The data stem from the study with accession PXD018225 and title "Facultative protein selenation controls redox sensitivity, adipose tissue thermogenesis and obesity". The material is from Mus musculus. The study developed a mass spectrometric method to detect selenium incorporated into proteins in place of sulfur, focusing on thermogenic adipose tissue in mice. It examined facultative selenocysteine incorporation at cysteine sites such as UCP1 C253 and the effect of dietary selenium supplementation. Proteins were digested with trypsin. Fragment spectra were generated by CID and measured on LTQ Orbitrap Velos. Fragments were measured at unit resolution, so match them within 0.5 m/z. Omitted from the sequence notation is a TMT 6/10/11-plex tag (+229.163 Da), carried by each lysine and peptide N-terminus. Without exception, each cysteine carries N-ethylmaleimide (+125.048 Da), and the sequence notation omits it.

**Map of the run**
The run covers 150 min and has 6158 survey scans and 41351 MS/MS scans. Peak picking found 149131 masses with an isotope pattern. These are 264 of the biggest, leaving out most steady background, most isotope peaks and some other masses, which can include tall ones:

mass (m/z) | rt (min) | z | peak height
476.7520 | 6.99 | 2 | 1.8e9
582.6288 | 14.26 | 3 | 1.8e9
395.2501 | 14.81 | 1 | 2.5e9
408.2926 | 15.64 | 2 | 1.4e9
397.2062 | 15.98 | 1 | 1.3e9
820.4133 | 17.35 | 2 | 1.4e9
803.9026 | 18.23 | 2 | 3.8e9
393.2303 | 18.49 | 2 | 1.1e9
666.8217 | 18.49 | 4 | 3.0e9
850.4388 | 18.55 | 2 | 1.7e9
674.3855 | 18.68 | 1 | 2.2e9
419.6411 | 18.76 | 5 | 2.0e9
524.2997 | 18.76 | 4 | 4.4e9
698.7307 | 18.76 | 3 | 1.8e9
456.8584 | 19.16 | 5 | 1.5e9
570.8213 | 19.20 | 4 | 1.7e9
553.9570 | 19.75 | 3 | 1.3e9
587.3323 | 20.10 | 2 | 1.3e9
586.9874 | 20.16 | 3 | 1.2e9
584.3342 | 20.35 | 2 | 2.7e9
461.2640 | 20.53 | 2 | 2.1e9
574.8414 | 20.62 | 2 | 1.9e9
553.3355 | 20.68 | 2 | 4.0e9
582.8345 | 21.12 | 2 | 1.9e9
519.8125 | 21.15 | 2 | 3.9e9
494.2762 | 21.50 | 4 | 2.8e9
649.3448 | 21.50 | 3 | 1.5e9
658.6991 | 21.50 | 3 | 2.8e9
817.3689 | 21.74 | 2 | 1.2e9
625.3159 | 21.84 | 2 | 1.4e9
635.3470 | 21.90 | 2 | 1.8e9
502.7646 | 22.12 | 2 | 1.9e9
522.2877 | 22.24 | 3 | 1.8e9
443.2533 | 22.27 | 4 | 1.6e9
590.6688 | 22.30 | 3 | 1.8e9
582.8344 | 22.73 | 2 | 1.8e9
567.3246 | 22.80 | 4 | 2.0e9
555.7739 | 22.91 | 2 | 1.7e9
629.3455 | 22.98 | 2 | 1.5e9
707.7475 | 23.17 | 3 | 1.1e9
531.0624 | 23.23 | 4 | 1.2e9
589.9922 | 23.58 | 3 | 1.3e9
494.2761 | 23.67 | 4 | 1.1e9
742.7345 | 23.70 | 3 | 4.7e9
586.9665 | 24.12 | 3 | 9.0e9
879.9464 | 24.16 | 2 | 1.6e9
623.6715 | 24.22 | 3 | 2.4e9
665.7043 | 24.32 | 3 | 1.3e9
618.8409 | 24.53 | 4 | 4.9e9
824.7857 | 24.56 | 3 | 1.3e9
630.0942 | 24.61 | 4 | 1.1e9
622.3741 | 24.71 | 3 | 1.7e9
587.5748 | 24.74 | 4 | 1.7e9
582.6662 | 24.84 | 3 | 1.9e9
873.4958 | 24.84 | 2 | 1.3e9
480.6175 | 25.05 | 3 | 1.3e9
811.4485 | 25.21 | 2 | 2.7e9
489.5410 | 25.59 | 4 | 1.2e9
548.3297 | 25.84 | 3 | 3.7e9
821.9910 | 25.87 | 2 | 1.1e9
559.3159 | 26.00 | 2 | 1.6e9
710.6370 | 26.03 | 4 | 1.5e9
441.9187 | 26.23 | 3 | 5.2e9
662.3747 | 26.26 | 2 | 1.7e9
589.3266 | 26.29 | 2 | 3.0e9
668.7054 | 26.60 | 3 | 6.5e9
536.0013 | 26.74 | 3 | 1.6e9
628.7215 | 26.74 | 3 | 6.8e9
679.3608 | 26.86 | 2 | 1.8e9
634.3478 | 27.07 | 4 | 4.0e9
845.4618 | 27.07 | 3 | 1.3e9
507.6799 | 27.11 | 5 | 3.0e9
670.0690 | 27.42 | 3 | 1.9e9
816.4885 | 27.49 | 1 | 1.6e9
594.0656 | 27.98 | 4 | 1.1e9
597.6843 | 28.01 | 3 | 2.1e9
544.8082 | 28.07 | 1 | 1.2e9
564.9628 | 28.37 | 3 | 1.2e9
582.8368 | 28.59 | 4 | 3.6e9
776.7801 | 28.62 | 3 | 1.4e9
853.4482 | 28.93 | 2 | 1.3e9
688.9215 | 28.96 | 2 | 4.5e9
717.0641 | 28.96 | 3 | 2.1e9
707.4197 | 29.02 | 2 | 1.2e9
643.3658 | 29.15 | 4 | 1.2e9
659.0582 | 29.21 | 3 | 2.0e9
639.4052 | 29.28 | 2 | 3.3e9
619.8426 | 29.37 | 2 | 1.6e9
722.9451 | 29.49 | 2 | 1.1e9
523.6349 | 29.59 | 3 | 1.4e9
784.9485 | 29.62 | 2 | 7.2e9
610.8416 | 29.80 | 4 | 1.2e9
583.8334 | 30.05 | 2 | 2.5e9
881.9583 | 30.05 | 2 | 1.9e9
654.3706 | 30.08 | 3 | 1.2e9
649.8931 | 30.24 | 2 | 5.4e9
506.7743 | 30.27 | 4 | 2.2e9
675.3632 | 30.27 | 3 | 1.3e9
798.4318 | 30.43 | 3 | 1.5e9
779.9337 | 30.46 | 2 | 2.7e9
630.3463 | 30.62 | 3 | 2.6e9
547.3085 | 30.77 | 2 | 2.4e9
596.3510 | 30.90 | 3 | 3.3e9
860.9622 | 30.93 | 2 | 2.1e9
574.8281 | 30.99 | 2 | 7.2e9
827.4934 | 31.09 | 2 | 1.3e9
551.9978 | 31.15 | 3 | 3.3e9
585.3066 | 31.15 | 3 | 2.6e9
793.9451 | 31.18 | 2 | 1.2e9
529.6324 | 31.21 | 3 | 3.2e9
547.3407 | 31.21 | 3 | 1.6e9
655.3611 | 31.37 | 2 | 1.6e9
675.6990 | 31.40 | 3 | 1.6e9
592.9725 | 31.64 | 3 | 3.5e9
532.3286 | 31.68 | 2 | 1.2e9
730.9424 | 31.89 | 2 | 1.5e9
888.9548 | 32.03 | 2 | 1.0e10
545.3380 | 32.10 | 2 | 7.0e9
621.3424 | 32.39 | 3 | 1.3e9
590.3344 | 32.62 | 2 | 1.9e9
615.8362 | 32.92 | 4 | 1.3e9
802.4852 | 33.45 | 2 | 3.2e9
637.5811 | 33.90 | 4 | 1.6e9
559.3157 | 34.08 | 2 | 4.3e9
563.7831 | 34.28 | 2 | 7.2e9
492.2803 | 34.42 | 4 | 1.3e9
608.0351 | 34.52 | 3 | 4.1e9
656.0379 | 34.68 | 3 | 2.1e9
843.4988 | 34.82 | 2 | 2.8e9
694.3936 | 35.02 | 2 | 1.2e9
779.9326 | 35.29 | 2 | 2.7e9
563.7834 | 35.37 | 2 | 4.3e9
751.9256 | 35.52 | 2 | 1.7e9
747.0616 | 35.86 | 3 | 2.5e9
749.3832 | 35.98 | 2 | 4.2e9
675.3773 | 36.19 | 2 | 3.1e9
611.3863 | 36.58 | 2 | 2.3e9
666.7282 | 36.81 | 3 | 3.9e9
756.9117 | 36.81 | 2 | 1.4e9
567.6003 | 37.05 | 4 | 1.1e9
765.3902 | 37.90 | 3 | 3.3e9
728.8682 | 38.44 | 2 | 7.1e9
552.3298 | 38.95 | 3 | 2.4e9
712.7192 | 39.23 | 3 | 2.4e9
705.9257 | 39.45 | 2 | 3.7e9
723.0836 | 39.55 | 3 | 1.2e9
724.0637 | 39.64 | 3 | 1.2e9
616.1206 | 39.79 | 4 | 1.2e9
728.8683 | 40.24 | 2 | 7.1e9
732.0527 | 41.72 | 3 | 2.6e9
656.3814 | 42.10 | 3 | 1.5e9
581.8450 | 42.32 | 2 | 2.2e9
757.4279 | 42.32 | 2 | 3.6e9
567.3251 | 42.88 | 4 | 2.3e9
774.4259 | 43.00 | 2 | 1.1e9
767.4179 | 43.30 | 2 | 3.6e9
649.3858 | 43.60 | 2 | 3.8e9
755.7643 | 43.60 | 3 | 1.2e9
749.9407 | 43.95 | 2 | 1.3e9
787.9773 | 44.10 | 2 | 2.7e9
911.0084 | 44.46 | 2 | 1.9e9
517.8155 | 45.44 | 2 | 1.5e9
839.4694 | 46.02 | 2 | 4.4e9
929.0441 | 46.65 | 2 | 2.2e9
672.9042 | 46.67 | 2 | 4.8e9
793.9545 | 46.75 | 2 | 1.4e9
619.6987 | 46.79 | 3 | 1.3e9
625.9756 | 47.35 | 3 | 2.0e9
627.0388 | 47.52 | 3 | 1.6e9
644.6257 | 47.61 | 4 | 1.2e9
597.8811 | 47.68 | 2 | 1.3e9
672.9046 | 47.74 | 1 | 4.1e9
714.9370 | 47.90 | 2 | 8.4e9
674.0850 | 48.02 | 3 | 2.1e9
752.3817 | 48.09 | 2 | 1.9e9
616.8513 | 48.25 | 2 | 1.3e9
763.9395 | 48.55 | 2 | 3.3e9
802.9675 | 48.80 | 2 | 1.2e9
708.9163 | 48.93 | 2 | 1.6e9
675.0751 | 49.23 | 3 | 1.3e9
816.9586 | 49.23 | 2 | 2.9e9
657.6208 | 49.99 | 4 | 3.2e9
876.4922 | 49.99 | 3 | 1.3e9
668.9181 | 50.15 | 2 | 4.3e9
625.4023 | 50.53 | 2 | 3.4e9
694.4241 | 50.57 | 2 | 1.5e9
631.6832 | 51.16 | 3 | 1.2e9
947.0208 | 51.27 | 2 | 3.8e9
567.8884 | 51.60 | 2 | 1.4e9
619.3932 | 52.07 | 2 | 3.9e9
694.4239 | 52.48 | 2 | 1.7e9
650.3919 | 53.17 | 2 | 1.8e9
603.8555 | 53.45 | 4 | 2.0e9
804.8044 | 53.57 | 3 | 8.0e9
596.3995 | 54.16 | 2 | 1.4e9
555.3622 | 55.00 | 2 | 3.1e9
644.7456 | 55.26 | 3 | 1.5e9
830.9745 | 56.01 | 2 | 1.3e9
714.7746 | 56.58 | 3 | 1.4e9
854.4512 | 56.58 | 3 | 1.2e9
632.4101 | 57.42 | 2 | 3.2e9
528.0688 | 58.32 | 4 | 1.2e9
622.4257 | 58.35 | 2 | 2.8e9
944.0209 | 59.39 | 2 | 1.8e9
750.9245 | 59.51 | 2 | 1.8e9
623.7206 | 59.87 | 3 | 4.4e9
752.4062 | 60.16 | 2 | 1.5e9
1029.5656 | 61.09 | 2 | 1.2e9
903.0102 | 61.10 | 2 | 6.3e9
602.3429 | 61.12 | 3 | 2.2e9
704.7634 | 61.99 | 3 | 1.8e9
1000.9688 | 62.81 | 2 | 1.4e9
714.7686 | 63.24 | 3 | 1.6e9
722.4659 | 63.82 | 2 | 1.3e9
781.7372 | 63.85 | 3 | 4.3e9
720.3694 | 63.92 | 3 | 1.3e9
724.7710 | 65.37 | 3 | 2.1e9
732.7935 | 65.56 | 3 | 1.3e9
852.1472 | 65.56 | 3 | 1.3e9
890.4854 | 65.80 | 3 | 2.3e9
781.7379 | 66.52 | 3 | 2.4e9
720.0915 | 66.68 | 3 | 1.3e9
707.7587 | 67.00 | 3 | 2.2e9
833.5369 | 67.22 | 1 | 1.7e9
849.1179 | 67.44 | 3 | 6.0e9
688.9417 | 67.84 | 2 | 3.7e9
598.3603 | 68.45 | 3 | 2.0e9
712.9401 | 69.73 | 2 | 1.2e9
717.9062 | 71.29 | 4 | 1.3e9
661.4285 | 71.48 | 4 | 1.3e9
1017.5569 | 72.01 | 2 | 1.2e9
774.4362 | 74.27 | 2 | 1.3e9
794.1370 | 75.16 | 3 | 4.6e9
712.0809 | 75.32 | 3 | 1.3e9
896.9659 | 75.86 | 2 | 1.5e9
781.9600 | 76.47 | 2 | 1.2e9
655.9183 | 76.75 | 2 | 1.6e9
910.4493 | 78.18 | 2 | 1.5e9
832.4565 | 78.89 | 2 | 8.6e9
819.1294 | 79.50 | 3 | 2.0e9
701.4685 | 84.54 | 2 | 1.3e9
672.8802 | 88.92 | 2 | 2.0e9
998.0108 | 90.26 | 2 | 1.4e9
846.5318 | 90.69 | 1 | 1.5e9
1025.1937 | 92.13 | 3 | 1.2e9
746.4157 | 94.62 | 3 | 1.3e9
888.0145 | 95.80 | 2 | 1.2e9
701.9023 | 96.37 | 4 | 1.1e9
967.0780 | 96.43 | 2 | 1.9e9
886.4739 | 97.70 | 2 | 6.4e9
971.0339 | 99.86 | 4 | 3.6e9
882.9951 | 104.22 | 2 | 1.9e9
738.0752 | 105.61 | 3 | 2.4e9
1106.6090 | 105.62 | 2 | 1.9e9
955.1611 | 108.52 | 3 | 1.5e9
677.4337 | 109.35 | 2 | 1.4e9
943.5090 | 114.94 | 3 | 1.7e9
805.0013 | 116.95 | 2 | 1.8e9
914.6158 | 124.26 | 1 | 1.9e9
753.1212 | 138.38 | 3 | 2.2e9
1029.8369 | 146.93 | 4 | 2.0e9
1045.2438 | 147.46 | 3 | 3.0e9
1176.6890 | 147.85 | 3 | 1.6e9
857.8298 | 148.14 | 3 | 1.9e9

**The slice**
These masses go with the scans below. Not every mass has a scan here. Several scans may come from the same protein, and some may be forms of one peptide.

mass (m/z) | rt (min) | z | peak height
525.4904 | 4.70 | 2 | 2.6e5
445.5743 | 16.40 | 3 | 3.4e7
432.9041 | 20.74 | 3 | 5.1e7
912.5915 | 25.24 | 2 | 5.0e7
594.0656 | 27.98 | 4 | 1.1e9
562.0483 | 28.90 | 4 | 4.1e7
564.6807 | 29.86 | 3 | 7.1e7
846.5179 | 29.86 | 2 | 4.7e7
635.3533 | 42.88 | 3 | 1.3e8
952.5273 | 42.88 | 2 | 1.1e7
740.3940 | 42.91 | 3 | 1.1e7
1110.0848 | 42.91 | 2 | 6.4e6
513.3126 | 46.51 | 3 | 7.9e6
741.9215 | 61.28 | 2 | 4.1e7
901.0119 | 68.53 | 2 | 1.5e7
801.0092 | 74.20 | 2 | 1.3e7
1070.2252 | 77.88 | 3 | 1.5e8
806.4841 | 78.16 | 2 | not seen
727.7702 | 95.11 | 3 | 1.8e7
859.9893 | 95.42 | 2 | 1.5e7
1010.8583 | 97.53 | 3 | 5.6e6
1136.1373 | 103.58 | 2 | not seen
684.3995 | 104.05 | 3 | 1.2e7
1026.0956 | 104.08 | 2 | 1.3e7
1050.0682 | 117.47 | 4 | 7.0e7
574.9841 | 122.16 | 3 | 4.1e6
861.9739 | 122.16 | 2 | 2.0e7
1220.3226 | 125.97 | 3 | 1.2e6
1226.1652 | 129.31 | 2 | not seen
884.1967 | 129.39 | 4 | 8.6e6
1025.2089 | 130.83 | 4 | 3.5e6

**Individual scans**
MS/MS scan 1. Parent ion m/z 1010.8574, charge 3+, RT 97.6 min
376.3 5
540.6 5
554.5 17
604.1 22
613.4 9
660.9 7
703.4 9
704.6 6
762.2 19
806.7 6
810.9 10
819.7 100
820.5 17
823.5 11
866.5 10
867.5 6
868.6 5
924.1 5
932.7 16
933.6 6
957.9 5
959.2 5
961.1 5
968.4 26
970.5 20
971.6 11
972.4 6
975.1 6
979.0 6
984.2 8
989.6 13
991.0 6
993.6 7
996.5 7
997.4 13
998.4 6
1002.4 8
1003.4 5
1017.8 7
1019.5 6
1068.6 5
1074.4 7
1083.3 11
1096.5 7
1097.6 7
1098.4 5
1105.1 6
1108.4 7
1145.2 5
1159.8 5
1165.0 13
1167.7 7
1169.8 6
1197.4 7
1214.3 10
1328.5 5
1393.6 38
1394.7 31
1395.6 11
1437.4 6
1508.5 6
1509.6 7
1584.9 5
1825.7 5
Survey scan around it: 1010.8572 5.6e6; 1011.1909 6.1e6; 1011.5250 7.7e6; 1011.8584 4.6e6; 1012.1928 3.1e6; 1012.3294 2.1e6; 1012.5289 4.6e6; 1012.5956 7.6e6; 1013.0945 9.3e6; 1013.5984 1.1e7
Ions assigned: [(376.3, "y1 +K"), (703.4, "y3 +VC"), (866.5, "y4 +Y"), (997.4, "y5 +M"), (1096.5, "y6 +V"), (1167.7, "y7 +A"), (1393.6, "y9 +PE"), (1508.5, "y10 +D"), (613.4, "b4"), (823.5, "b6 +PI"), (970.5, "b7 +F"), (554.5, "b8²⁺ +H"), (660.9, "b10²⁺ +VN"), (762.2, "b12²⁺ +SD"), (819.7, "b13²⁺ +D"), (932.7, "b15²⁺ +PE"), (968.4, "b16²⁺ +A"), (1083.3, "b18²⁺ +VM"), (1165.0, "b19²⁺ +Y"), (1214.3, "b20²⁺ +V"), (604.1, "b9²⁺ or y2"), (867.5, "y4 M+1"), (971.6, "b7 M+1"), (998.4, "y5 M+1"), (1394.7, "y9 M+1"), (1509.6, "y10 M+1")]
Likeliest peptide: VVNAPIFHVNSDDPEAVMYVCK
Confidence: 99%
Protein: 2-oxoglutarate dehydrogenase complex component E1 (Ogdh, Q60597)

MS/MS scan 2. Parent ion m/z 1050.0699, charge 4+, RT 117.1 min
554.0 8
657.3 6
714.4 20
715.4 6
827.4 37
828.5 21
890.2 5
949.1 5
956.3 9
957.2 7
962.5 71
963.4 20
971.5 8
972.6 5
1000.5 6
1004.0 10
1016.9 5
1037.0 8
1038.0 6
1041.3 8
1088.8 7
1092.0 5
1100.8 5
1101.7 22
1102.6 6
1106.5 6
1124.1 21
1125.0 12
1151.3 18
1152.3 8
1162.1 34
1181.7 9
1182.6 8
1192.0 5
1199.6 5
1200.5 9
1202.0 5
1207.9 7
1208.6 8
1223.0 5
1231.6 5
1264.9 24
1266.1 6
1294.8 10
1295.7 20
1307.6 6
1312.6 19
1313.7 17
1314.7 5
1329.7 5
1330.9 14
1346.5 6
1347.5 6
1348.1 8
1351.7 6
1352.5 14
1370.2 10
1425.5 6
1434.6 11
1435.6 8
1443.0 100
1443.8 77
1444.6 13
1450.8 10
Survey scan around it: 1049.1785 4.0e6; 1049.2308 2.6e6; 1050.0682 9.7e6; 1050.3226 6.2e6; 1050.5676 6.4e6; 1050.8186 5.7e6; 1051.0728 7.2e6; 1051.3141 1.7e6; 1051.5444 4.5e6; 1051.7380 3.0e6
Ions assigned: [(1106.5, "y7"), (554.0, "y7²⁺"), (890.2, "y11²⁺"), (971.5, "y12²⁺ +Y"), (1037.0, "y13²⁺ +M"), (1101.7, "y14²⁺ +E"), (1151.3, "y15²⁺ +V"), (1207.9, "y16²⁺ +L"), (1264.9, "y17²⁺ +N"), (1443.0, "y20²⁺ +PQM"), (962.5, "y20³⁺"), (1124.1, "y25³⁺"), (1162.1, "y26³⁺ +L"), (714.4, "b4"), (827.4, "b5 +L"), (1199.6, "b9"), (1312.6, "b10 +L"), (1181.7, "b9-H2O"), (1294.8, "b10-H2O"), (1295.7, "b10-NH3"), (715.4, "b4 M+1"), (828.5, "b5 M+1"), (1313.7, "b10 M+1")]
Likeliest peptide: QIQDLPSTSLPQMNLVEMYSLKDEMNSLRK isolated at M+1
Confidence: 85%
Runners-up: QIQDLPSTSLPQMN(+0.98)LVEMYSLKDEMNSLRK - 5%
A deamidated peptide is hard to tell from a heavier isotope of the unmodified one.
Protein: Choline/ethanolamine kinase (Chkb, O55229)

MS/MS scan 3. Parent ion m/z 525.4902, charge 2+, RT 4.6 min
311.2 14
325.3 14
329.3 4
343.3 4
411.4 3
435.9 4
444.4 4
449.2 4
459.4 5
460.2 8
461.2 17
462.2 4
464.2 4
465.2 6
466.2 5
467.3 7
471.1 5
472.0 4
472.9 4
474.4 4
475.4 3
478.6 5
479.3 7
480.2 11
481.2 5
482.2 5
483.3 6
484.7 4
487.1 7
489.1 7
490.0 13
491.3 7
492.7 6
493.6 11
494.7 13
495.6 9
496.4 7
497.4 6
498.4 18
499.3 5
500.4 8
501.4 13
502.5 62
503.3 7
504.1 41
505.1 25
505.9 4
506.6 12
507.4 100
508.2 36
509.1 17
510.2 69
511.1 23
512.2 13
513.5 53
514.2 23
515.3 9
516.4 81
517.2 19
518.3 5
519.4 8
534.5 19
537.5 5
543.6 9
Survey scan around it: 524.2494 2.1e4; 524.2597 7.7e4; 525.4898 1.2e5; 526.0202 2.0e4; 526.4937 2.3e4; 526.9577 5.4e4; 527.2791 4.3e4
Ions assigned: no ion series assigned
Likeliest peptide: no reliable match

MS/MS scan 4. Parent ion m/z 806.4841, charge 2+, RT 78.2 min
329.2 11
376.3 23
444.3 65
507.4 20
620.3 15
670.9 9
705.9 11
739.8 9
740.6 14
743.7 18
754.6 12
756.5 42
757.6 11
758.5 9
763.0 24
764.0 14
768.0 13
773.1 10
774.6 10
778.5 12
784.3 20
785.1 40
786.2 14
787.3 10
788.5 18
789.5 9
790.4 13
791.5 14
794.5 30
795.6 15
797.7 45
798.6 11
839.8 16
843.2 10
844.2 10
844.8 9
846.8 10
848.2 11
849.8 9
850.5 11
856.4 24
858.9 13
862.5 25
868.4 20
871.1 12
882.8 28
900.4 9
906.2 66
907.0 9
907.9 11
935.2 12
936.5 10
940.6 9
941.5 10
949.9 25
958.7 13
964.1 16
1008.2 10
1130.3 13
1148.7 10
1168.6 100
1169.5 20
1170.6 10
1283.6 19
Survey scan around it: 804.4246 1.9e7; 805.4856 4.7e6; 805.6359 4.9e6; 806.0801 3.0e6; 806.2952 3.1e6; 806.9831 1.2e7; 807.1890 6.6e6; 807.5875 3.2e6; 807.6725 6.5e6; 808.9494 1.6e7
Ions assigned: [(376.3, "y1 +K"), (756.5, "y5"), (940.6, "y7 +LA"), (1168.6, "y8 +C"), (1283.6, "y9 +N(+0.98)"), (329.2, "b1 +V"), (444.3, "b2 +N(+0.98)"), (856.4, "b5 +CLA"), (797.7, "precursor-H2O²⁺"), (757.6, "y5 M+1"), (1169.5, "y8 M+1")]
Likeliest peptide: VN(+0.98)CLAPGLIK
Confidence: 98%
Protein: Dehydrogenase/reductase SDR family member 4 (Dhrs4, Q99LB2)

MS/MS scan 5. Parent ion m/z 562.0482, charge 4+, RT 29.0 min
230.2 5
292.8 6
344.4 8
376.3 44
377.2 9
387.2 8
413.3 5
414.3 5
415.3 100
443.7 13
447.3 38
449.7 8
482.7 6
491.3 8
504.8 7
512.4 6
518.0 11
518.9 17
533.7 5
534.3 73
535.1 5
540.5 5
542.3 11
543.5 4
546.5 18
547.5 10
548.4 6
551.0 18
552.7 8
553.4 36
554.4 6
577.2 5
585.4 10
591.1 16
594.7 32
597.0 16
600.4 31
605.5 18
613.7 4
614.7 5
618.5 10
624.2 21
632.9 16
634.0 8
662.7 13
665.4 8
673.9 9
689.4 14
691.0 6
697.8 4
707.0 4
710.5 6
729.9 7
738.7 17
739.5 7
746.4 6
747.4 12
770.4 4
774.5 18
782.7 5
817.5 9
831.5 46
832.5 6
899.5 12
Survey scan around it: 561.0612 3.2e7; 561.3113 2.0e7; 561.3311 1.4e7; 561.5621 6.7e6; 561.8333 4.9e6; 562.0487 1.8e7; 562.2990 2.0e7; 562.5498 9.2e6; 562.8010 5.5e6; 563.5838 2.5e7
Ions assigned: [(376.3, "y1 +K"), (447.3, "y2 +A"), (292.8, "y3²⁺ +H"), (491.3, "y7²⁺"), (605.5, "y8²⁺ +C"), (673.9, "y9²⁺ +H"), (542.3, "b3 +VNV"), (770.4, "b4 +C"), (899.5, "b5 +E"), (518.9, "b6²⁺ +H"), (632.9, "b7²⁺ +C"), (689.4, "b8²⁺ +L"), (774.5, "b10²⁺ +VA"), (831.5, "b11²⁺ +N"), (600.4, "b12³⁺ +H"), (415.3, "a2"), (738.7, "y10²⁺ or b9²⁺"), (377.2, "y1 M+1"), (543.5, "b3 M+1")]
Likeliest peptide: VNVCEHCLVANHAK
Confidence: 99%
Protein: Zinc finger protein-like 1 (Zfpl1, Q9DB43)

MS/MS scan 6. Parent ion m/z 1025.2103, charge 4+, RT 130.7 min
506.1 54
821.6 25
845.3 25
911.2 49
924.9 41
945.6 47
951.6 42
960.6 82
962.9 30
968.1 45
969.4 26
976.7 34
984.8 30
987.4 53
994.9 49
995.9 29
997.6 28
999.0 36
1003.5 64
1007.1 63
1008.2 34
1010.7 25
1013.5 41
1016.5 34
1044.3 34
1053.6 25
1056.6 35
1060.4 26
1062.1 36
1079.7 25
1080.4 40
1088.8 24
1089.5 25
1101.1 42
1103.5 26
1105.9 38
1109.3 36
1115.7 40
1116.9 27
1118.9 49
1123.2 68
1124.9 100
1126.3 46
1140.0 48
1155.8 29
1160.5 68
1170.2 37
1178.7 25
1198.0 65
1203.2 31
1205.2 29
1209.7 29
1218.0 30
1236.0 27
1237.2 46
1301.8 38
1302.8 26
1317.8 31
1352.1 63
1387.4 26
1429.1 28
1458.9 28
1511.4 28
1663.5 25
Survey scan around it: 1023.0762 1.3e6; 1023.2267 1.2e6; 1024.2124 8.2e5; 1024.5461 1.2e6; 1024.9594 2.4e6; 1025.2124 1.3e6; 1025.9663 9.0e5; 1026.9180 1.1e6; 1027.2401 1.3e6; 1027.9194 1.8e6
Ions assigned: no ion series assigned
Likeliest peptide: no confident match

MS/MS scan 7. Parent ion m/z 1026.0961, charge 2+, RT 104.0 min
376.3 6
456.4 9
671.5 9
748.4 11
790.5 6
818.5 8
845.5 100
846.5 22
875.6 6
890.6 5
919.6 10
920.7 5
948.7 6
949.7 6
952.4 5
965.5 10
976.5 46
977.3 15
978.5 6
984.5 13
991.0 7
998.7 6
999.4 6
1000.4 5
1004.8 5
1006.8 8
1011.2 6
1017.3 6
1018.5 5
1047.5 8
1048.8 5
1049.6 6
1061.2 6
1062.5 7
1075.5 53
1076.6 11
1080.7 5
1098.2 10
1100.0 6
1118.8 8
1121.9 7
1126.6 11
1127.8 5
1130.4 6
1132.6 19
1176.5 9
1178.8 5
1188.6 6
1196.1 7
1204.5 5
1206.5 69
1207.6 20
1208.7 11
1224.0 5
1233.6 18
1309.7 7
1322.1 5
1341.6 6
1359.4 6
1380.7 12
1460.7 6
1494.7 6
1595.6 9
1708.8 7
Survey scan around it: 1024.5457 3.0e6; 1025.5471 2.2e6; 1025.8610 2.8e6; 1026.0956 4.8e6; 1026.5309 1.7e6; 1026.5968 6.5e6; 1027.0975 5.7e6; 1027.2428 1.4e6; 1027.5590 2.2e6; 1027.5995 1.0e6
Ions assigned: [(376.3, "y1 +K"), (748.4, "y4 +PQF"), (845.5, "y5 +P"), (976.5, "y6 +M"), (1075.5, "y7 +V"), (1132.6, "y8 +G"), (1233.6, "y9 +T"), (1380.7, "y10 +F"), (1494.7, "y11 +N"), (1595.6, "y12 +T"), (1708.8, "y13 +L"), (456.4, "b2 +IL"), (671.5, "b4 +TN"), (818.5, "b5 +F"), (919.6, "b6 +T"), (1206.5, "b9 +GVM"), (1188.6, "b9-H2O"), (790.5, "a5"), (1047.5, "a8"), (846.5, "y5 M+1"), (920.7, "b6 M+1"), (977.3, "y6 M+1"), (1076.6, "y7 M+1"), (1207.6, "b9 M+1")]
Likeliest peptide: ILTNFTGVMPPQFK
Confidence: 99%
Protein: CCR4-NOT transcription complex subunit 1 (Cnot1, Q6ZQ08)

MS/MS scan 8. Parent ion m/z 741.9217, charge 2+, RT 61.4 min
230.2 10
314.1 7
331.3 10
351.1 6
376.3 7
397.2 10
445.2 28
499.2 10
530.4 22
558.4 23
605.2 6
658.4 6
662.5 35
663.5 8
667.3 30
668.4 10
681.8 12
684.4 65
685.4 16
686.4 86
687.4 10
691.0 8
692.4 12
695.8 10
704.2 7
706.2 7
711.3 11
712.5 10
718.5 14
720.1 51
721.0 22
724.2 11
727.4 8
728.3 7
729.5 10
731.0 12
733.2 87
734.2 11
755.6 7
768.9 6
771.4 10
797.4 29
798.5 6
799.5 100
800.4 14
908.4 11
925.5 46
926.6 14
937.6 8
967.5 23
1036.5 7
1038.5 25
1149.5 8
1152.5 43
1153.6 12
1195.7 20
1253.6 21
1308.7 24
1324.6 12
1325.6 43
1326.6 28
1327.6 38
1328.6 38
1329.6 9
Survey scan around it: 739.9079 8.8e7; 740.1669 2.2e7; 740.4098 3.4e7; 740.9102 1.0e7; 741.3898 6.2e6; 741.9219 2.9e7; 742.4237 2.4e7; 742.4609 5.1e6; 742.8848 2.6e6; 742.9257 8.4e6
Ions assigned: [(684.4, "y5"), (797.4, "y6 +L"), (925.5, "y7 +Q"), (1038.5, "y8 +I"), (1152.5, "y9 +N"), (331.3, "b1 +T"), (445.2, "b2 +N"), (558.4, "b3 +I"), (686.4, "b4 +Q"), (799.5, "b5 +L"), (967.5, "b7 +PA"), (1195.7, "b8 +C"), (1308.7, "b9 +L"), (499.2, "y3-NH3"), (667.3, "y5-NH3"), (908.4, "y7-NH3"), (530.4, "a3"), (658.4, "a4"), (771.4, "a5"), (733.2, "precursor-H2O²⁺"), (685.4, "y5 M+1"), (687.4, "b4 M+1"), (798.5, "y6 M+1"), (800.4, "b5 M+1"), (926.6, "y7 M+1"), (1153.6, "y9 M+1")]
Likeliest peptide: TNIQLPACLR
Confidence: 99%
Protein: Conserved oligomeric Golgi complex subunit 8 (Cog8, Q9JJA2)

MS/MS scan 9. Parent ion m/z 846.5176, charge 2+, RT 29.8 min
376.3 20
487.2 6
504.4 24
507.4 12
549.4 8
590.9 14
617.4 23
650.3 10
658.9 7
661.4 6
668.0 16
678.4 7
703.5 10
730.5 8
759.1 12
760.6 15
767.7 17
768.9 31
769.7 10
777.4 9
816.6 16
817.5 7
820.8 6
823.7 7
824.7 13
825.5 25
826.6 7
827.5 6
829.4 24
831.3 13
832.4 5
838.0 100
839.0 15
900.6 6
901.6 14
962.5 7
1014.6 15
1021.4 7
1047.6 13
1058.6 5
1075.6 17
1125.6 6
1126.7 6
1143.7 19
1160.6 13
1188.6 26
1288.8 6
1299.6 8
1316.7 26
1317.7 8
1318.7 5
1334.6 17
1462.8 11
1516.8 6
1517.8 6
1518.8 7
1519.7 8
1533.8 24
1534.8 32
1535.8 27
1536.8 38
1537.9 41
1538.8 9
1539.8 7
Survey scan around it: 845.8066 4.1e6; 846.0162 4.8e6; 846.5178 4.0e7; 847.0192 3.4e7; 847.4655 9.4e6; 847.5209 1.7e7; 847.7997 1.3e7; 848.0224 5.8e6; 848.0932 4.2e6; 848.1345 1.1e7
Ions assigned: [(376.3, "y1 +K"), (504.4, "y2 +Q"), (617.4, "y3 +I"), (730.5, "y4 +I"), (901.6, "y6 +GN"), (1014.6, "y7 +L"), (1143.7, "y8 +E"), (549.4, "b2 +YR"), (678.4, "b3 +E"), (962.5, "b6 +LGN"), (1075.6, "b7 +I"), (1188.6, "b8 +I"), (1316.7, "b9 +Q"), (658.9, "b9²⁺"), (487.2, "y2-NH3"), (1125.6, "y8-H2O"), (661.4, "b3-NH3"), (1058.6, "b7-NH3"), (650.3, "a3"), (1047.6, "a7"), (1288.8, "a9"), (1317.7, "b9 M+1")]
Likeliest peptide: YRELGNIIQK
Confidence: 99%
Protein: Methionine aminopeptidase 1 (Metap1, Q8BP48)

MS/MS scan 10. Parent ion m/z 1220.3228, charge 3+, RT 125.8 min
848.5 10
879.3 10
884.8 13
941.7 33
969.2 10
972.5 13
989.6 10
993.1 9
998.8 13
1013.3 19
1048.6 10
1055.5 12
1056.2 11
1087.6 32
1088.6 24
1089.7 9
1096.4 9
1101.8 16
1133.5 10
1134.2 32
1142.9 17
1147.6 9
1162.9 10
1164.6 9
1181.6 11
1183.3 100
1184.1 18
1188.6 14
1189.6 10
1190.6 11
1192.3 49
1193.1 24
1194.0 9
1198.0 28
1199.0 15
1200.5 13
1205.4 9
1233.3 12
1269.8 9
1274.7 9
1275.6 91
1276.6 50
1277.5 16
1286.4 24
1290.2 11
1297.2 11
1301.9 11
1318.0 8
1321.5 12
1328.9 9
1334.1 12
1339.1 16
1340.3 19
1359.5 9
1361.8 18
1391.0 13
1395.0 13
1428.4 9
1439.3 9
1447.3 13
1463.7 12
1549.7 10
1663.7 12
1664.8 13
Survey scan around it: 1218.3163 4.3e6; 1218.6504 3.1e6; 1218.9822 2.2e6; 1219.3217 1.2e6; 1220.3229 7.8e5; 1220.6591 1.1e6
Ions assigned: [(879.3, "y6"), (1275.6, "y10"), (1663.7, "y14"), (1096.4, "y19²⁺"), (1286.4, "y23²⁺"), (972.5, "b7"), (1087.6, "b8 +D"), (848.5, "b14²⁺"), (941.7, "b16²⁺ +AD"), (1055.5, "b18²⁺ +LD"), (1142.9, "b20²⁺ +SS"), (1192.3, "b21²⁺ +V"), (1183.3, "b21-H2O²⁺"), (1088.6, "b8 M+1"), (1276.6, "y10 M+1"), (1664.8, "y14 M+1")]
Likeliest peptide: GHHVAQLDPLGILDADLDSSVPADIISSTDK isolated at M+1
Confidence: 80%
Protein: 2-oxoglutarate dehydrogenase complex component E1 (Ogdh, Q60597), if the peptide is right

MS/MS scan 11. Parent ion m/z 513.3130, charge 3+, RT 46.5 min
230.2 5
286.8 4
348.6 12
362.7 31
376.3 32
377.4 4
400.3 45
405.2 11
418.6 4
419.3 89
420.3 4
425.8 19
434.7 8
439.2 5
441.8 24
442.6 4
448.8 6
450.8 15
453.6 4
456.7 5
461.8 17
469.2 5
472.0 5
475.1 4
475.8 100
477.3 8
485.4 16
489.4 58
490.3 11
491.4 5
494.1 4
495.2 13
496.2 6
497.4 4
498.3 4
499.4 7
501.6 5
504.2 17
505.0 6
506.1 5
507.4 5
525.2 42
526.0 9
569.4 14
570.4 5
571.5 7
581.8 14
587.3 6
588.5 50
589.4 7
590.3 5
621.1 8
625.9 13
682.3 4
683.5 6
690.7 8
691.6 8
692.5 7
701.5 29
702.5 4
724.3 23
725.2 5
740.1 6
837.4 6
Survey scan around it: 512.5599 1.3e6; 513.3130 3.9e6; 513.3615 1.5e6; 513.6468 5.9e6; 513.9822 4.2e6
Ions assigned: [(376.3, "y1 +K"), (489.4, "y2 +L"), (588.5, "y3 +V"), (701.5, "y4 +L"), (587.3, "b2 +EC"), (724.3, "b3 +H"), (362.7, "b3²⁺"), (837.4, "b4 +L"), (419.3, "b4²⁺"), (475.8, "b5²⁺ +L"), (525.2, "b6²⁺ +V"), (581.8, "b7²⁺ +L"), (377.4, "y1 M+1"), (490.3, "y2 M+1"), (589.4, "y3 M+1"), (702.5, "y4 M+1"), (725.2, "b3 M+1")]
Likeliest peptide: ECHLLVLK
Confidence: 99%
Protein: CCR4-NOT transcription complex subunit 1 (Cnot1, Q6ZQ08)

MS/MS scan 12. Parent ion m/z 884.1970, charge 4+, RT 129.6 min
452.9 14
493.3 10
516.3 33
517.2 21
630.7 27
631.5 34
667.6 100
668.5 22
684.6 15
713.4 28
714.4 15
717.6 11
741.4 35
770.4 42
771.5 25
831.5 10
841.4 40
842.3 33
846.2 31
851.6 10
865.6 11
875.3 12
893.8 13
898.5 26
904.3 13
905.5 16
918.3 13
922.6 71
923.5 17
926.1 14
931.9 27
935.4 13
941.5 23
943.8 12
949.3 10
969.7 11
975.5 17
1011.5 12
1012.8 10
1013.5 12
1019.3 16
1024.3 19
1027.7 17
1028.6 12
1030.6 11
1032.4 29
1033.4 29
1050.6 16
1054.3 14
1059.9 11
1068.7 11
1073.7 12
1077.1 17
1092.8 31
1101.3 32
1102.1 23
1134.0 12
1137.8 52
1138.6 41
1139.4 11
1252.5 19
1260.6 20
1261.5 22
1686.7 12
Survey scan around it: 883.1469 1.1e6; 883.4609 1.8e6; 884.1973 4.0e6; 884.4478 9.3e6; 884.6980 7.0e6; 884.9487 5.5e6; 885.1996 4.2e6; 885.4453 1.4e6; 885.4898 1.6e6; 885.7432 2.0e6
Ions assigned: [(517.2, "y5"), (713.4, "y7 +PV"), (770.4, "y8 +G"), (841.4, "y9 +A"), (1068.7, "y11 +NL"), (667.6, "y14²⁺ +PPA"), (846.2, "y17²⁺ +PIF"), (1137.8, "y22²⁺"), (516.3, "b3 +NTA"), (741.4, "b6 +PAG"), (904.3, "b7 +Y"), (1032.4, "b8 +Q"), (1260.6, "b9 +C"), (1027.7, "b16²⁺"), (1101.3, "b17²⁺ +F"), (1050.6, "y11-H2O"), (865.6, "y18-H2O²⁺"), (922.6, "y19-H2O²⁺ or b14²⁺"), (714.4, "y7 M+1"), (771.5, "y8 M+1")]
Likeliest peptide: NTAPAGYQCPSCNGPIFPPANLAGPVASALR
Confidence: 99%
Protein: Zinc finger protein-like 1 (Zfpl1, Q9DB43)

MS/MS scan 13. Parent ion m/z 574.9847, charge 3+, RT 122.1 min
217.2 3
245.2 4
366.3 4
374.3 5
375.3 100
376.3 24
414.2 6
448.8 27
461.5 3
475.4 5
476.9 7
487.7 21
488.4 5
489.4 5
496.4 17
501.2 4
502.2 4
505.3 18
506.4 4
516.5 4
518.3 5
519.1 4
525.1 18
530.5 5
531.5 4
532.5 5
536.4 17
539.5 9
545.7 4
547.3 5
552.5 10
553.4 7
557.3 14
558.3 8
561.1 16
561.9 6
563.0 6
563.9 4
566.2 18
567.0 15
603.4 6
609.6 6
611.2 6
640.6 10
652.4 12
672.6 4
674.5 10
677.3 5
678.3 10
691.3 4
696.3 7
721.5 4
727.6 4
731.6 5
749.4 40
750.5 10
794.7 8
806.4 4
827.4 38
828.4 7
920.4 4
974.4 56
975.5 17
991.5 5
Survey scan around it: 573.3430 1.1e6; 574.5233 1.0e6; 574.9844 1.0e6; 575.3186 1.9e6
Ions assigned: [(376.3, "y1 +K"), (505.3, "y2 +E"), (652.4, "y3 +F"), (749.4, "y4 +P"), (375.3, "y4²⁺"), (448.8, "y5²⁺ +F"), (696.3, "b4"), (827.4, "b5 +M"), (414.2, "b5²⁺"), (974.4, "b6 +F"), (487.7, "b6²⁺"), (536.4, "b7²⁺ +P"), (678.3, "b4-H2O"), (750.5, "y4 M+1"), (828.4, "b5 M+1"), (975.5, "b6 M+1")]
Likeliest peptide: FFTAMFPFEK
Confidence: 99%
Protein: Integrin alpha-M (Itgam, P05555)

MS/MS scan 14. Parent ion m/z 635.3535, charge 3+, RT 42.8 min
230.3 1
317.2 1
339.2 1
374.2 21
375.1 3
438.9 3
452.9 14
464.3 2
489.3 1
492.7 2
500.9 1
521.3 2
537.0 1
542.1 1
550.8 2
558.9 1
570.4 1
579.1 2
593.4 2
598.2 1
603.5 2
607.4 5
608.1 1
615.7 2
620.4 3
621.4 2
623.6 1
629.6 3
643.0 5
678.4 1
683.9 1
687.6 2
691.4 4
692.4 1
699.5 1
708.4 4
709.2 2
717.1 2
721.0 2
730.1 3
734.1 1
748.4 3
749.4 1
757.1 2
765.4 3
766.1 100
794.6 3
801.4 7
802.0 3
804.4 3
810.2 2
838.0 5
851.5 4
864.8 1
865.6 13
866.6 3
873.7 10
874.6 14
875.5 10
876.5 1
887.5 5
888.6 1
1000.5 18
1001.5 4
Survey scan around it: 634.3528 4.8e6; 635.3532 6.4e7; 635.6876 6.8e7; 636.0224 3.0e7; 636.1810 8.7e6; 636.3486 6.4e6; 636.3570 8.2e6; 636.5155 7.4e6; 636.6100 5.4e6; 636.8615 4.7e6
Ions assigned: [(374.2, "y3 +AQR"), (620.4, "y5 +MD"), (691.4, "y6 +A"), (804.4, "y7 +L"), (1000.5, "y9 +PV"), (794.6, "y14²⁺"), (748.4, "b5"), (452.9, "b6²⁺ +R"), (643.0, "b10²⁺"), (708.4, "b11²⁺ +M"), (766.1, "b12²⁺ +D"), (801.4, "b13²⁺ +A"), (865.6, "b14²⁺ +Q"), (887.5, "b6-NH3"), (757.1, "b12-H2O²⁺"), (375.1, "y3 M+1"), (692.4, "y6 M+1"), (749.4, "b5 M+1"), (888.6, "b6-NH3 M+1")]
Likeliest peptide: SFGNLRPVLAMDAQR
Confidence: 99%
Protein: Integrin alpha-M (Itgam, P05555)

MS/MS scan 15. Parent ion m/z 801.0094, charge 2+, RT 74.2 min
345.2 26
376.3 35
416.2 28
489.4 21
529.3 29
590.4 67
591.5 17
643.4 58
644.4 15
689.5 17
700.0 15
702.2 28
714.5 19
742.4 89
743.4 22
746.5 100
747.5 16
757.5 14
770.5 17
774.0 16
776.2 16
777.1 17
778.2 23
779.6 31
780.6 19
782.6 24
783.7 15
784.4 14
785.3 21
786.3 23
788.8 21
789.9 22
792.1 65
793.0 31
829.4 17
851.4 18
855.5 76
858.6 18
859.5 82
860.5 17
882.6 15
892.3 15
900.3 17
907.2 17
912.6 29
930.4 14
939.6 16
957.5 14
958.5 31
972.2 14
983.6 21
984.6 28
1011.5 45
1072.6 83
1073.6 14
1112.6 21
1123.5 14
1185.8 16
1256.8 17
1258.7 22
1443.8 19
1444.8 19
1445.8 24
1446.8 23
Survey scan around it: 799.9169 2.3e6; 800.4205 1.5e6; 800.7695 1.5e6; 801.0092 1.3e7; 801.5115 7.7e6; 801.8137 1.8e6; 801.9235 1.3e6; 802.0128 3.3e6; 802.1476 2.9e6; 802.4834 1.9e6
Ions assigned: [(376.3, "y1 +K"), (489.4, "y2 +L"), (590.4, "y3 +T"), (689.5, "y4 +V"), (746.5, "y5 +G"), (859.5, "y6 +I"), (958.5, "y7 +V"), (1072.6, "y8 +N"), (1185.8, "y9 +I"), (1256.8, "y10 +A"), (345.2, "b1 +D"), (416.2, "b2 +A"), (529.3, "b3 +I"), (643.4, "b4 +N"), (742.4, "b5 +V"), (855.5, "b6 +I"), (912.6, "b7 +G"), (1011.5, "b8 +V"), (1112.6, "b9 +T"), (983.6, "a8"), (792.1, "precursor-H2O²⁺"), (591.5, "y3 M+1"), (644.4, "b4 M+1"), (743.4, "b5 M+1"), (747.5, "y5 M+1"), (860.5, "y6 M+1"), (1073.6, "y8 M+1")]
Likeliest peptide: DAINVIGVTLK
Confidence: 99%
Protein: Ral GTPase-activating protein subunit alpha-2 (Ralgapa2, A3KGS3)

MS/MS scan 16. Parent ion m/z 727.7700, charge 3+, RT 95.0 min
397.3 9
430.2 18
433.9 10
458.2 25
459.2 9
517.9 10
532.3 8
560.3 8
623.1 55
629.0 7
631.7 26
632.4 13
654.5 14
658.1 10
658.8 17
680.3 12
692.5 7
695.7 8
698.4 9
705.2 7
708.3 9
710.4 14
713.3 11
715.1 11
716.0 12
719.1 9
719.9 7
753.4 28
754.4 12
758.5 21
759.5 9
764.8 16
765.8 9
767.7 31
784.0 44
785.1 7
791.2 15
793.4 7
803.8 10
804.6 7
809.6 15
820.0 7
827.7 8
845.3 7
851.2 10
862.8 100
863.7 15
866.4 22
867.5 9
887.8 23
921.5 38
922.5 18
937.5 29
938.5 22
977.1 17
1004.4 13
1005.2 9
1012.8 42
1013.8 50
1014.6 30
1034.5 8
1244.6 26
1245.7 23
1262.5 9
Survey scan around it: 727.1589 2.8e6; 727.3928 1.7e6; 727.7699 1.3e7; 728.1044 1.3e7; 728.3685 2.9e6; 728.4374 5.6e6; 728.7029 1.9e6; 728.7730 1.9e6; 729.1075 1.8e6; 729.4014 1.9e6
Ions assigned: [(532.3, "y2 +KR"), (758.5, "y4 +PE"), (921.5, "y5 +Y"), (1244.6, "y8 +PLL"), (623.1, "y8²⁺"), (658.8, "y9²⁺ +A"), (715.1, "y10²⁺ +L"), (764.8, "y11²⁺ +V"), (862.8, "y13²⁺ +PV"), (458.2, "b1 +C"), (753.4, "b4 +PVV"), (866.4, "b5 +L"), (937.5, "b6 +A"), (1004.4, "b13²⁺"), (430.2, "a1"), (517.9, "b7²⁺ or y6²⁺"), (459.2, "b1 M+1"), (754.4, "b4 M+1"), (759.5, "y4 M+1"), (867.5, "b5 M+1"), (922.5, "y5 M+1"), (938.5, "b6 M+1"), (1245.7, "y8 M+1")]
Likeliest peptide: CPVVLAPLLYPEKR
Confidence: 99%
Protein: CCR4-NOT transcription complex subunit 1 (Cnot1, Q6ZQ08)

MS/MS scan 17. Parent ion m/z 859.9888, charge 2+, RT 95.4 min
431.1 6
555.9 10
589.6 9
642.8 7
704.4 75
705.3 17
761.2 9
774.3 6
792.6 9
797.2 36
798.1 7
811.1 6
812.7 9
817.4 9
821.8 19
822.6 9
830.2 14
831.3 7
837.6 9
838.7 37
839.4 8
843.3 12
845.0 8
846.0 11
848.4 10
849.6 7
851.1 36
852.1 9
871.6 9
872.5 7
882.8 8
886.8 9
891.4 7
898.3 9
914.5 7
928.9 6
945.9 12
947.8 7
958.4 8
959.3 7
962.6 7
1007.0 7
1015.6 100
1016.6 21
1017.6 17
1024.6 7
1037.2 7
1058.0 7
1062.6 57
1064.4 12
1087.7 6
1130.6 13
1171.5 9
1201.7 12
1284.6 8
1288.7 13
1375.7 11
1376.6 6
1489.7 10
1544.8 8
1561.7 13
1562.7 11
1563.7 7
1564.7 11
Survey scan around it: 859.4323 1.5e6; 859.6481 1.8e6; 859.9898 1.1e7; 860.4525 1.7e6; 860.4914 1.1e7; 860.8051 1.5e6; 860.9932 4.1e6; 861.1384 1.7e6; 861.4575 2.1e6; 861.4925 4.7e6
Ions assigned: [(871.6, "y7"), (1015.6, "y9 +GS"), (1130.6, "y10 +D"), (1201.7, "y11 +A"), (1288.7, "y12 +S"), (1375.7, "y13 +S"), (431.1, "b2 +NS"), (704.4, "b5 +SAD"), (761.2, "b6 +G"), (848.4, "b7 +S"), (1171.5, "b10 +PLL"), (1284.6, "b11 +L"), (1544.8, "b13 +FL"), (851.1, "precursor-H2O²⁺"), (705.3, "b5 M+1"), (1016.6, "y9 M+1"), (1376.6, "y13 M+1")]
Likeliest peptide: NSSADGSPLLLFLR
Confidence: 99%
Protein: Nucleolar protein 9 (Nop9, Q8BMC4)

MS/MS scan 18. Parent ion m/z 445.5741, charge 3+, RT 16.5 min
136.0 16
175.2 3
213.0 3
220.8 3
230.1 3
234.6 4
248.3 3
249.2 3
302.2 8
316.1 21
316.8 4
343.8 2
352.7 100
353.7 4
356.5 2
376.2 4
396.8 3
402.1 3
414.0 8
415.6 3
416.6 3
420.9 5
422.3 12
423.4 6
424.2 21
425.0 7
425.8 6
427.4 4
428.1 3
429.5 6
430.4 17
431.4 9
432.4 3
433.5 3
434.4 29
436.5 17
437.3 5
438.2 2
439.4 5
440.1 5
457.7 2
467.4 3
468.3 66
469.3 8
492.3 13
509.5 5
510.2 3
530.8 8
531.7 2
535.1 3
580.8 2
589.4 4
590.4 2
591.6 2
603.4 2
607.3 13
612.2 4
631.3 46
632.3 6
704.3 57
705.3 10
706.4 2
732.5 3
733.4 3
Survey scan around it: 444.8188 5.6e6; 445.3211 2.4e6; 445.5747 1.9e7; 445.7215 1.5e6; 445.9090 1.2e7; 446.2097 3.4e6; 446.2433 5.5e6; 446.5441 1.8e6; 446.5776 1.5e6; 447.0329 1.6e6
Ions assigned: [(175.2, "y1 +R"), (492.3, "y4 +AFV"), (607.3, "y5 +D"), (704.3, "y6 +P"), (352.7, "y6²⁺"), (434.4, "y7²⁺ +Y"), (468.3, "b2 +TH"), (631.3, "b3 +Y"), (316.1, "b3²⁺"), (422.3, "b5²⁺ +PD"), (457.7, "b6²⁺ +A"), (580.8, "b8²⁺ +FV"), (603.4, "a3"), (136.0, "immonium Y"), (469.3, "b2 M+1"), (632.3, "b3 M+1"), (705.3, "y6 M+1")]
Likeliest peptide: THYPDAFVR
Confidence: 90%
Runners-up: THYPDVFAR - 5%
The fragments do not clearly separate these candidates.
Protein: Paired mesoderm homeobox protein 1 (Prrx1, P63013) (or a close relative)

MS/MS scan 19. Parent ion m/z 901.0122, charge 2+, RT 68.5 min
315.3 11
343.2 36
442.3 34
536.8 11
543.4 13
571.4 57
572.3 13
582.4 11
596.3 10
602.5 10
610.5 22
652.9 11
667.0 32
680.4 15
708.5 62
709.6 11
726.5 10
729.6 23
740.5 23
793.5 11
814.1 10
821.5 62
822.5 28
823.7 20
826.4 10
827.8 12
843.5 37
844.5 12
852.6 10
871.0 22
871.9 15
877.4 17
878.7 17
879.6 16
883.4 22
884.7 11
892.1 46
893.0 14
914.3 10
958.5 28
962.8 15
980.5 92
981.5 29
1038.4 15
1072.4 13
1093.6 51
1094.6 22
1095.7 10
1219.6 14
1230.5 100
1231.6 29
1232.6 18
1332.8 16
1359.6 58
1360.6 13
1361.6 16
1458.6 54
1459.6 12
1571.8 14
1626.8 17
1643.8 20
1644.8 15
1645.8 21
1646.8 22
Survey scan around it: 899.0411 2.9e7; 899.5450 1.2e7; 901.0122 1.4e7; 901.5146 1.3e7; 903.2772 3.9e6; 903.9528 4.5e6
Ions assigned: [(582.4, "y4"), (843.5, "y6 +NF"), (980.5, "y7 +H"), (1093.6, "y8 +L"), (1230.5, "y9 +H"), (1359.6, "y10 +E"), (1458.6, "y11 +V"), (343.2, "b1 +L"), (442.3, "b2 +V"), (571.4, "b3 +E"), (708.5, "b4 +H"), (821.5, "b5 +L"), (958.5, "b6 +H"), (536.8, "b7²⁺ +N"), (1219.6, "b8 +F"), (610.5, "b8²⁺"), (1332.8, "b9 +I"), (667.0, "b9²⁺"), (740.5, "b10²⁺ +F"), (1626.8, "b11 +F"), (814.1, "b11²⁺"), (826.4, "y6-NH3"), (315.3, "a1"), (543.4, "a3"), (793.5, "a5"), (680.4, "a4 or y10²⁺"), (892.1, "precursor-H2O²⁺"), (572.3, "b3 M+1"), (709.6, "b4 M+1"), (822.5, "b5 M+1"), (844.5, "y6 M+1"), (981.5, "y7 M+1"), (1094.6, "y8 M+1"), (1231.6, "y9 M+1"), (1360.6, "y10 M+1"), (1459.6, "y11 M+1")]
Likeliest peptide: LVEHLHNFIFFR
Confidence: 99%
Protein: ATP-binding cassette sub-family D member 3 (Abcd3, P55096)

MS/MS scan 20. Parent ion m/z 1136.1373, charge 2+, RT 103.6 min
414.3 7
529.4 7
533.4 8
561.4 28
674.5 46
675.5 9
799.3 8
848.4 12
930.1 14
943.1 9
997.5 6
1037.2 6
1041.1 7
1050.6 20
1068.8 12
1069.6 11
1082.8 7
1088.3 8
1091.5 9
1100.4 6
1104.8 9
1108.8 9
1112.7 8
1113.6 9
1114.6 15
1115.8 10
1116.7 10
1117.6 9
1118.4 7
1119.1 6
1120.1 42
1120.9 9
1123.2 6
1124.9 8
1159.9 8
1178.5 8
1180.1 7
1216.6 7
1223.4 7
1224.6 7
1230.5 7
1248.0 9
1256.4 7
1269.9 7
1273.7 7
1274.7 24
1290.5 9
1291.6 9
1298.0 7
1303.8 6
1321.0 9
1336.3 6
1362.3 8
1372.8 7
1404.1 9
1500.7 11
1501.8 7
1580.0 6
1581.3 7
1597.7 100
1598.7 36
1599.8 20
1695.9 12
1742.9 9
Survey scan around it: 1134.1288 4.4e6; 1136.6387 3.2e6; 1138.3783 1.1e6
Ions assigned: [(529.4, "y4"), (1274.7, "y11"), (1500.7, "y13 +PE"), (1597.7, "y14 +P"), (414.3, "b2 +LA"), (561.4, "b3 +F"), (674.5, "b4 +L"), (997.5, "b7 +PPE"), (1742.9, "b14"), (533.4, "a3"), (675.5, "b4 M+1"), (1501.8, "y13 M+1"), (1598.7, "y14 M+1")]
Likeliest peptide: LAFLPPEPTYTVLAPEQR
Confidence: 90%
Protein: Alpha/beta hydrolase domain-containing protein 17C (Abhd17c, Q8VCV1)

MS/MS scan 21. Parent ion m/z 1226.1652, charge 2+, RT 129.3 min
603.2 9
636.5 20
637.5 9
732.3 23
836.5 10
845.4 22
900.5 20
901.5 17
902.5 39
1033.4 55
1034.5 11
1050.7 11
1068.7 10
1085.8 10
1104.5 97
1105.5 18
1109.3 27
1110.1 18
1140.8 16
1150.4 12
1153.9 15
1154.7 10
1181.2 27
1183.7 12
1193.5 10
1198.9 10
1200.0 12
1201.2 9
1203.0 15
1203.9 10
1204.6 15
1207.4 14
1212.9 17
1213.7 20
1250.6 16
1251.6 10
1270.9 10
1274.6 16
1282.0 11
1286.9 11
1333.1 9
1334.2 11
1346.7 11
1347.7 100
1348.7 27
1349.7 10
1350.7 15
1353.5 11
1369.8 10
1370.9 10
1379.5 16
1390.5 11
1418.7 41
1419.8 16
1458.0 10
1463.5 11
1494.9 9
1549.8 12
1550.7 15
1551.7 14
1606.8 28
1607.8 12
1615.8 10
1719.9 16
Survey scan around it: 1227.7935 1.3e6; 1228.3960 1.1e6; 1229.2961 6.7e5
Ions assigned: [(636.5, "y3 +FLK"), (836.5, "y5 +TV"), (1050.7, "y7 +TL"), (1250.6, "y9 +AE"), (1347.7, "y10 +P"), (1418.7, "y11 +A"), (1549.8, "y12 +M"), (1606.8, "y13 +G"), (1719.9, "y14 +L"), (603.2, "b3 +DEE"), (732.3, "b4 +E"), (845.4, "b5 +L"), (902.5, "b6 +G"), (1033.4, "b7 +M"), (1104.5, "b8 +A"), (1615.8, "b13"), (637.5, "y3 M+1"), (1034.5, "b7 M+1"), (1105.5, "b8 M+1"), (1251.6, "y9 M+1"), (1348.7, "y10 M+1"), (1419.8, "y11 M+1"), (1607.8, "y13 M+1")]
Likeliest peptide: DEEELGMAPAETLTVFLK
Confidence: 99%
Protein: Nucleotide sugar transporter SLC35D1 (Slc35d1, A2AKQ0)

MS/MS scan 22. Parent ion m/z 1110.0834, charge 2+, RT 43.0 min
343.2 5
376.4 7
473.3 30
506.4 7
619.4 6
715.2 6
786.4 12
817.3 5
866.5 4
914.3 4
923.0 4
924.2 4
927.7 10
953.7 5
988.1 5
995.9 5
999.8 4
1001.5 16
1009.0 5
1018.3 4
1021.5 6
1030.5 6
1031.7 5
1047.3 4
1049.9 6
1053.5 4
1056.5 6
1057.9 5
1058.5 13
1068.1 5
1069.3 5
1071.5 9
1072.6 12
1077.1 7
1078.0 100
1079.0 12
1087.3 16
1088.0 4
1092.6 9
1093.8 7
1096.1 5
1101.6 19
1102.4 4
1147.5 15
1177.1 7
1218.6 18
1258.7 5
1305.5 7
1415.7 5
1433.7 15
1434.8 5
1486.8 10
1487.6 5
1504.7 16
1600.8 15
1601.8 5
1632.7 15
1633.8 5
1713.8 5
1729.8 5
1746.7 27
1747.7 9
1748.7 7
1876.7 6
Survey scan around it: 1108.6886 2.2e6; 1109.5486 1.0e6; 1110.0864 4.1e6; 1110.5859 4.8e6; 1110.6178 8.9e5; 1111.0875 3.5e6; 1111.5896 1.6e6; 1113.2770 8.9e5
Ions assigned: [(376.4, "y1 +K"), (473.3, "y2 +P"), (786.4, "y5 +AQN"), (914.3, "y6 +Q"), (1072.6, "y8 +AS"), (1258.7, "y10 +GE"), (1486.8, "y11 +C"), (1600.8, "y12 +N"), (1713.8, "y13 +L"), (343.2, "b1 +L"), (506.4, "b2 +Y"), (619.4, "b3 +L"), (1018.3, "b6 +NCG"), (1147.5, "b7 +E"), (1218.6, "b8 +A"), (1305.5, "b9 +S"), (1433.7, "b10 +Q"), (1504.7, "b11 +A"), (1632.7, "b12 +Q"), (1746.7, "b13 +N"), (1415.7, "b10-H2O"), (1729.8, "b13-NH3"), (1001.5, "y7 or b6-NH3"), (1434.8, "b10 M+1"), (1601.8, "y12 M+1"), (1633.8, "b12 M+1"), (1747.7, "b13 M+1")]
Likeliest peptide: LYLNCGEASQAQNPK
Confidence: 99%
Protein: Guanine nucleotide exchange factor subunit RIC1 (Ric1, Q69ZJ7)

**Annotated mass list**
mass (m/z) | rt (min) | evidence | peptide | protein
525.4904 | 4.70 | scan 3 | unassigned | -
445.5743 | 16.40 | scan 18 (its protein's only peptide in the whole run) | THYPDAFVR | Prrx1 (or a close relative) (rests on one peptide)
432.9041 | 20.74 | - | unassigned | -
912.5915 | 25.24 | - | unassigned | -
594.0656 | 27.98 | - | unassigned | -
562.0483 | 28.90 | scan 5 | VNVCEHCLVANHAK | Zfpl1
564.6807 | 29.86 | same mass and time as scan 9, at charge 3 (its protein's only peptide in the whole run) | YRELGNIIQK | Metap1 (rests on one peptide)
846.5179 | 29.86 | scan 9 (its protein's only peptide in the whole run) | YRELGNIIQK | Metap1 (rests on one peptide)
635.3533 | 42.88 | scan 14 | SFGNLRPVLAMDAQR | Itgam
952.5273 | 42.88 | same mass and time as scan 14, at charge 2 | SFGNLRPVLAMDAQR | Itgam
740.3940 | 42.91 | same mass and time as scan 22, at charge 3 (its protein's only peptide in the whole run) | LYLNCGEASQAQNPK | Ric1 (rests on one peptide)
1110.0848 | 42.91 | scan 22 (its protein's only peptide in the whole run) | LYLNCGEASQAQNPK | Ric1 (rests on one peptide)
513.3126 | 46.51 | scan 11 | ECHLLVLK | Cnot1
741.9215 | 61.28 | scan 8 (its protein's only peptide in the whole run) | TNIQLPACLR | Cog8 (rests on one peptide)
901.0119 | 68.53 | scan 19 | LVEHLHNFIFFR | Abcd3
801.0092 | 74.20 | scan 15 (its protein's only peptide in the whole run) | DAINVIGVTLK | Ralgapa2 (rests on one peptide)
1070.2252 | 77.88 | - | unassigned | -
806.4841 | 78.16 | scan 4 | VN(+0.98)CLAPGLIK | Dhrs4
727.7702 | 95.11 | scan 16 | CPVVLAPLLYPEKR | Cnot1
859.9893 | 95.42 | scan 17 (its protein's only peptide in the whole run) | NSSADGSPLLLFLR | Nop9 (rests on one peptide)
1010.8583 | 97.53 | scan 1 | VVNAPIFHVNSDDPEAVMYVCK | Ogdh
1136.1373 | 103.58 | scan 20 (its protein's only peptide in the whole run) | LAFLPPEPTYTVLAPEQR | Abhd17c (rests on one peptide)
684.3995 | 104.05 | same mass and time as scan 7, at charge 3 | ILTNFTGVMPPQFK | Cnot1
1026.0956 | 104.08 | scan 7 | ILTNFTGVMPPQFK | Cnot1
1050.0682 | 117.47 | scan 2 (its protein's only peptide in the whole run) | QIQDLPSTSLPQMNLVEMYSLKDEMNSLRK isolated at M+1 | Chkb (rests on one peptide)
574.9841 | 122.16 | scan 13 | FFTAMFPFEK | Itgam
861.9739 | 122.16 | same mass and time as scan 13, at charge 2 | FFTAMFPFEK | Itgam
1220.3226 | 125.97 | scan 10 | GHHVAQLDPLGILDADLDSSVPADIISSTDK isolated at M+1 (uncertain) | Ogdh, if the peptide is right
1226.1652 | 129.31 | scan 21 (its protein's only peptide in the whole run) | DEEELGMAPAETLTVFLK | Slc35d1 (rests on one peptide)
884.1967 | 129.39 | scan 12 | NTAPAGYQCPSCNGPIFPPANLAGPVASALR | Zfpl1
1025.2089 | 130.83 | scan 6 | unassigned | -

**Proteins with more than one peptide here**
- Scans 5 and 12: 2 peptides of Zinc finger protein-like 1 (Zfpl1, Q9DB43). These scans cover residues 21-34 and 89-119 of its 310 residues.
- Scans 7, 11 and 16: 3 peptides of CCR4-NOT transcription complex subunit 1 (Cnot1, Q6ZQ08). These scans cover residues 219-232, 1685-1692 and 2163-2176 of its 2375 residues.
- Scans 13 and 14: 2 peptides of Integrin alpha-M (Itgam, P05555). These scans cover residues 744-768 of its 1153 residues.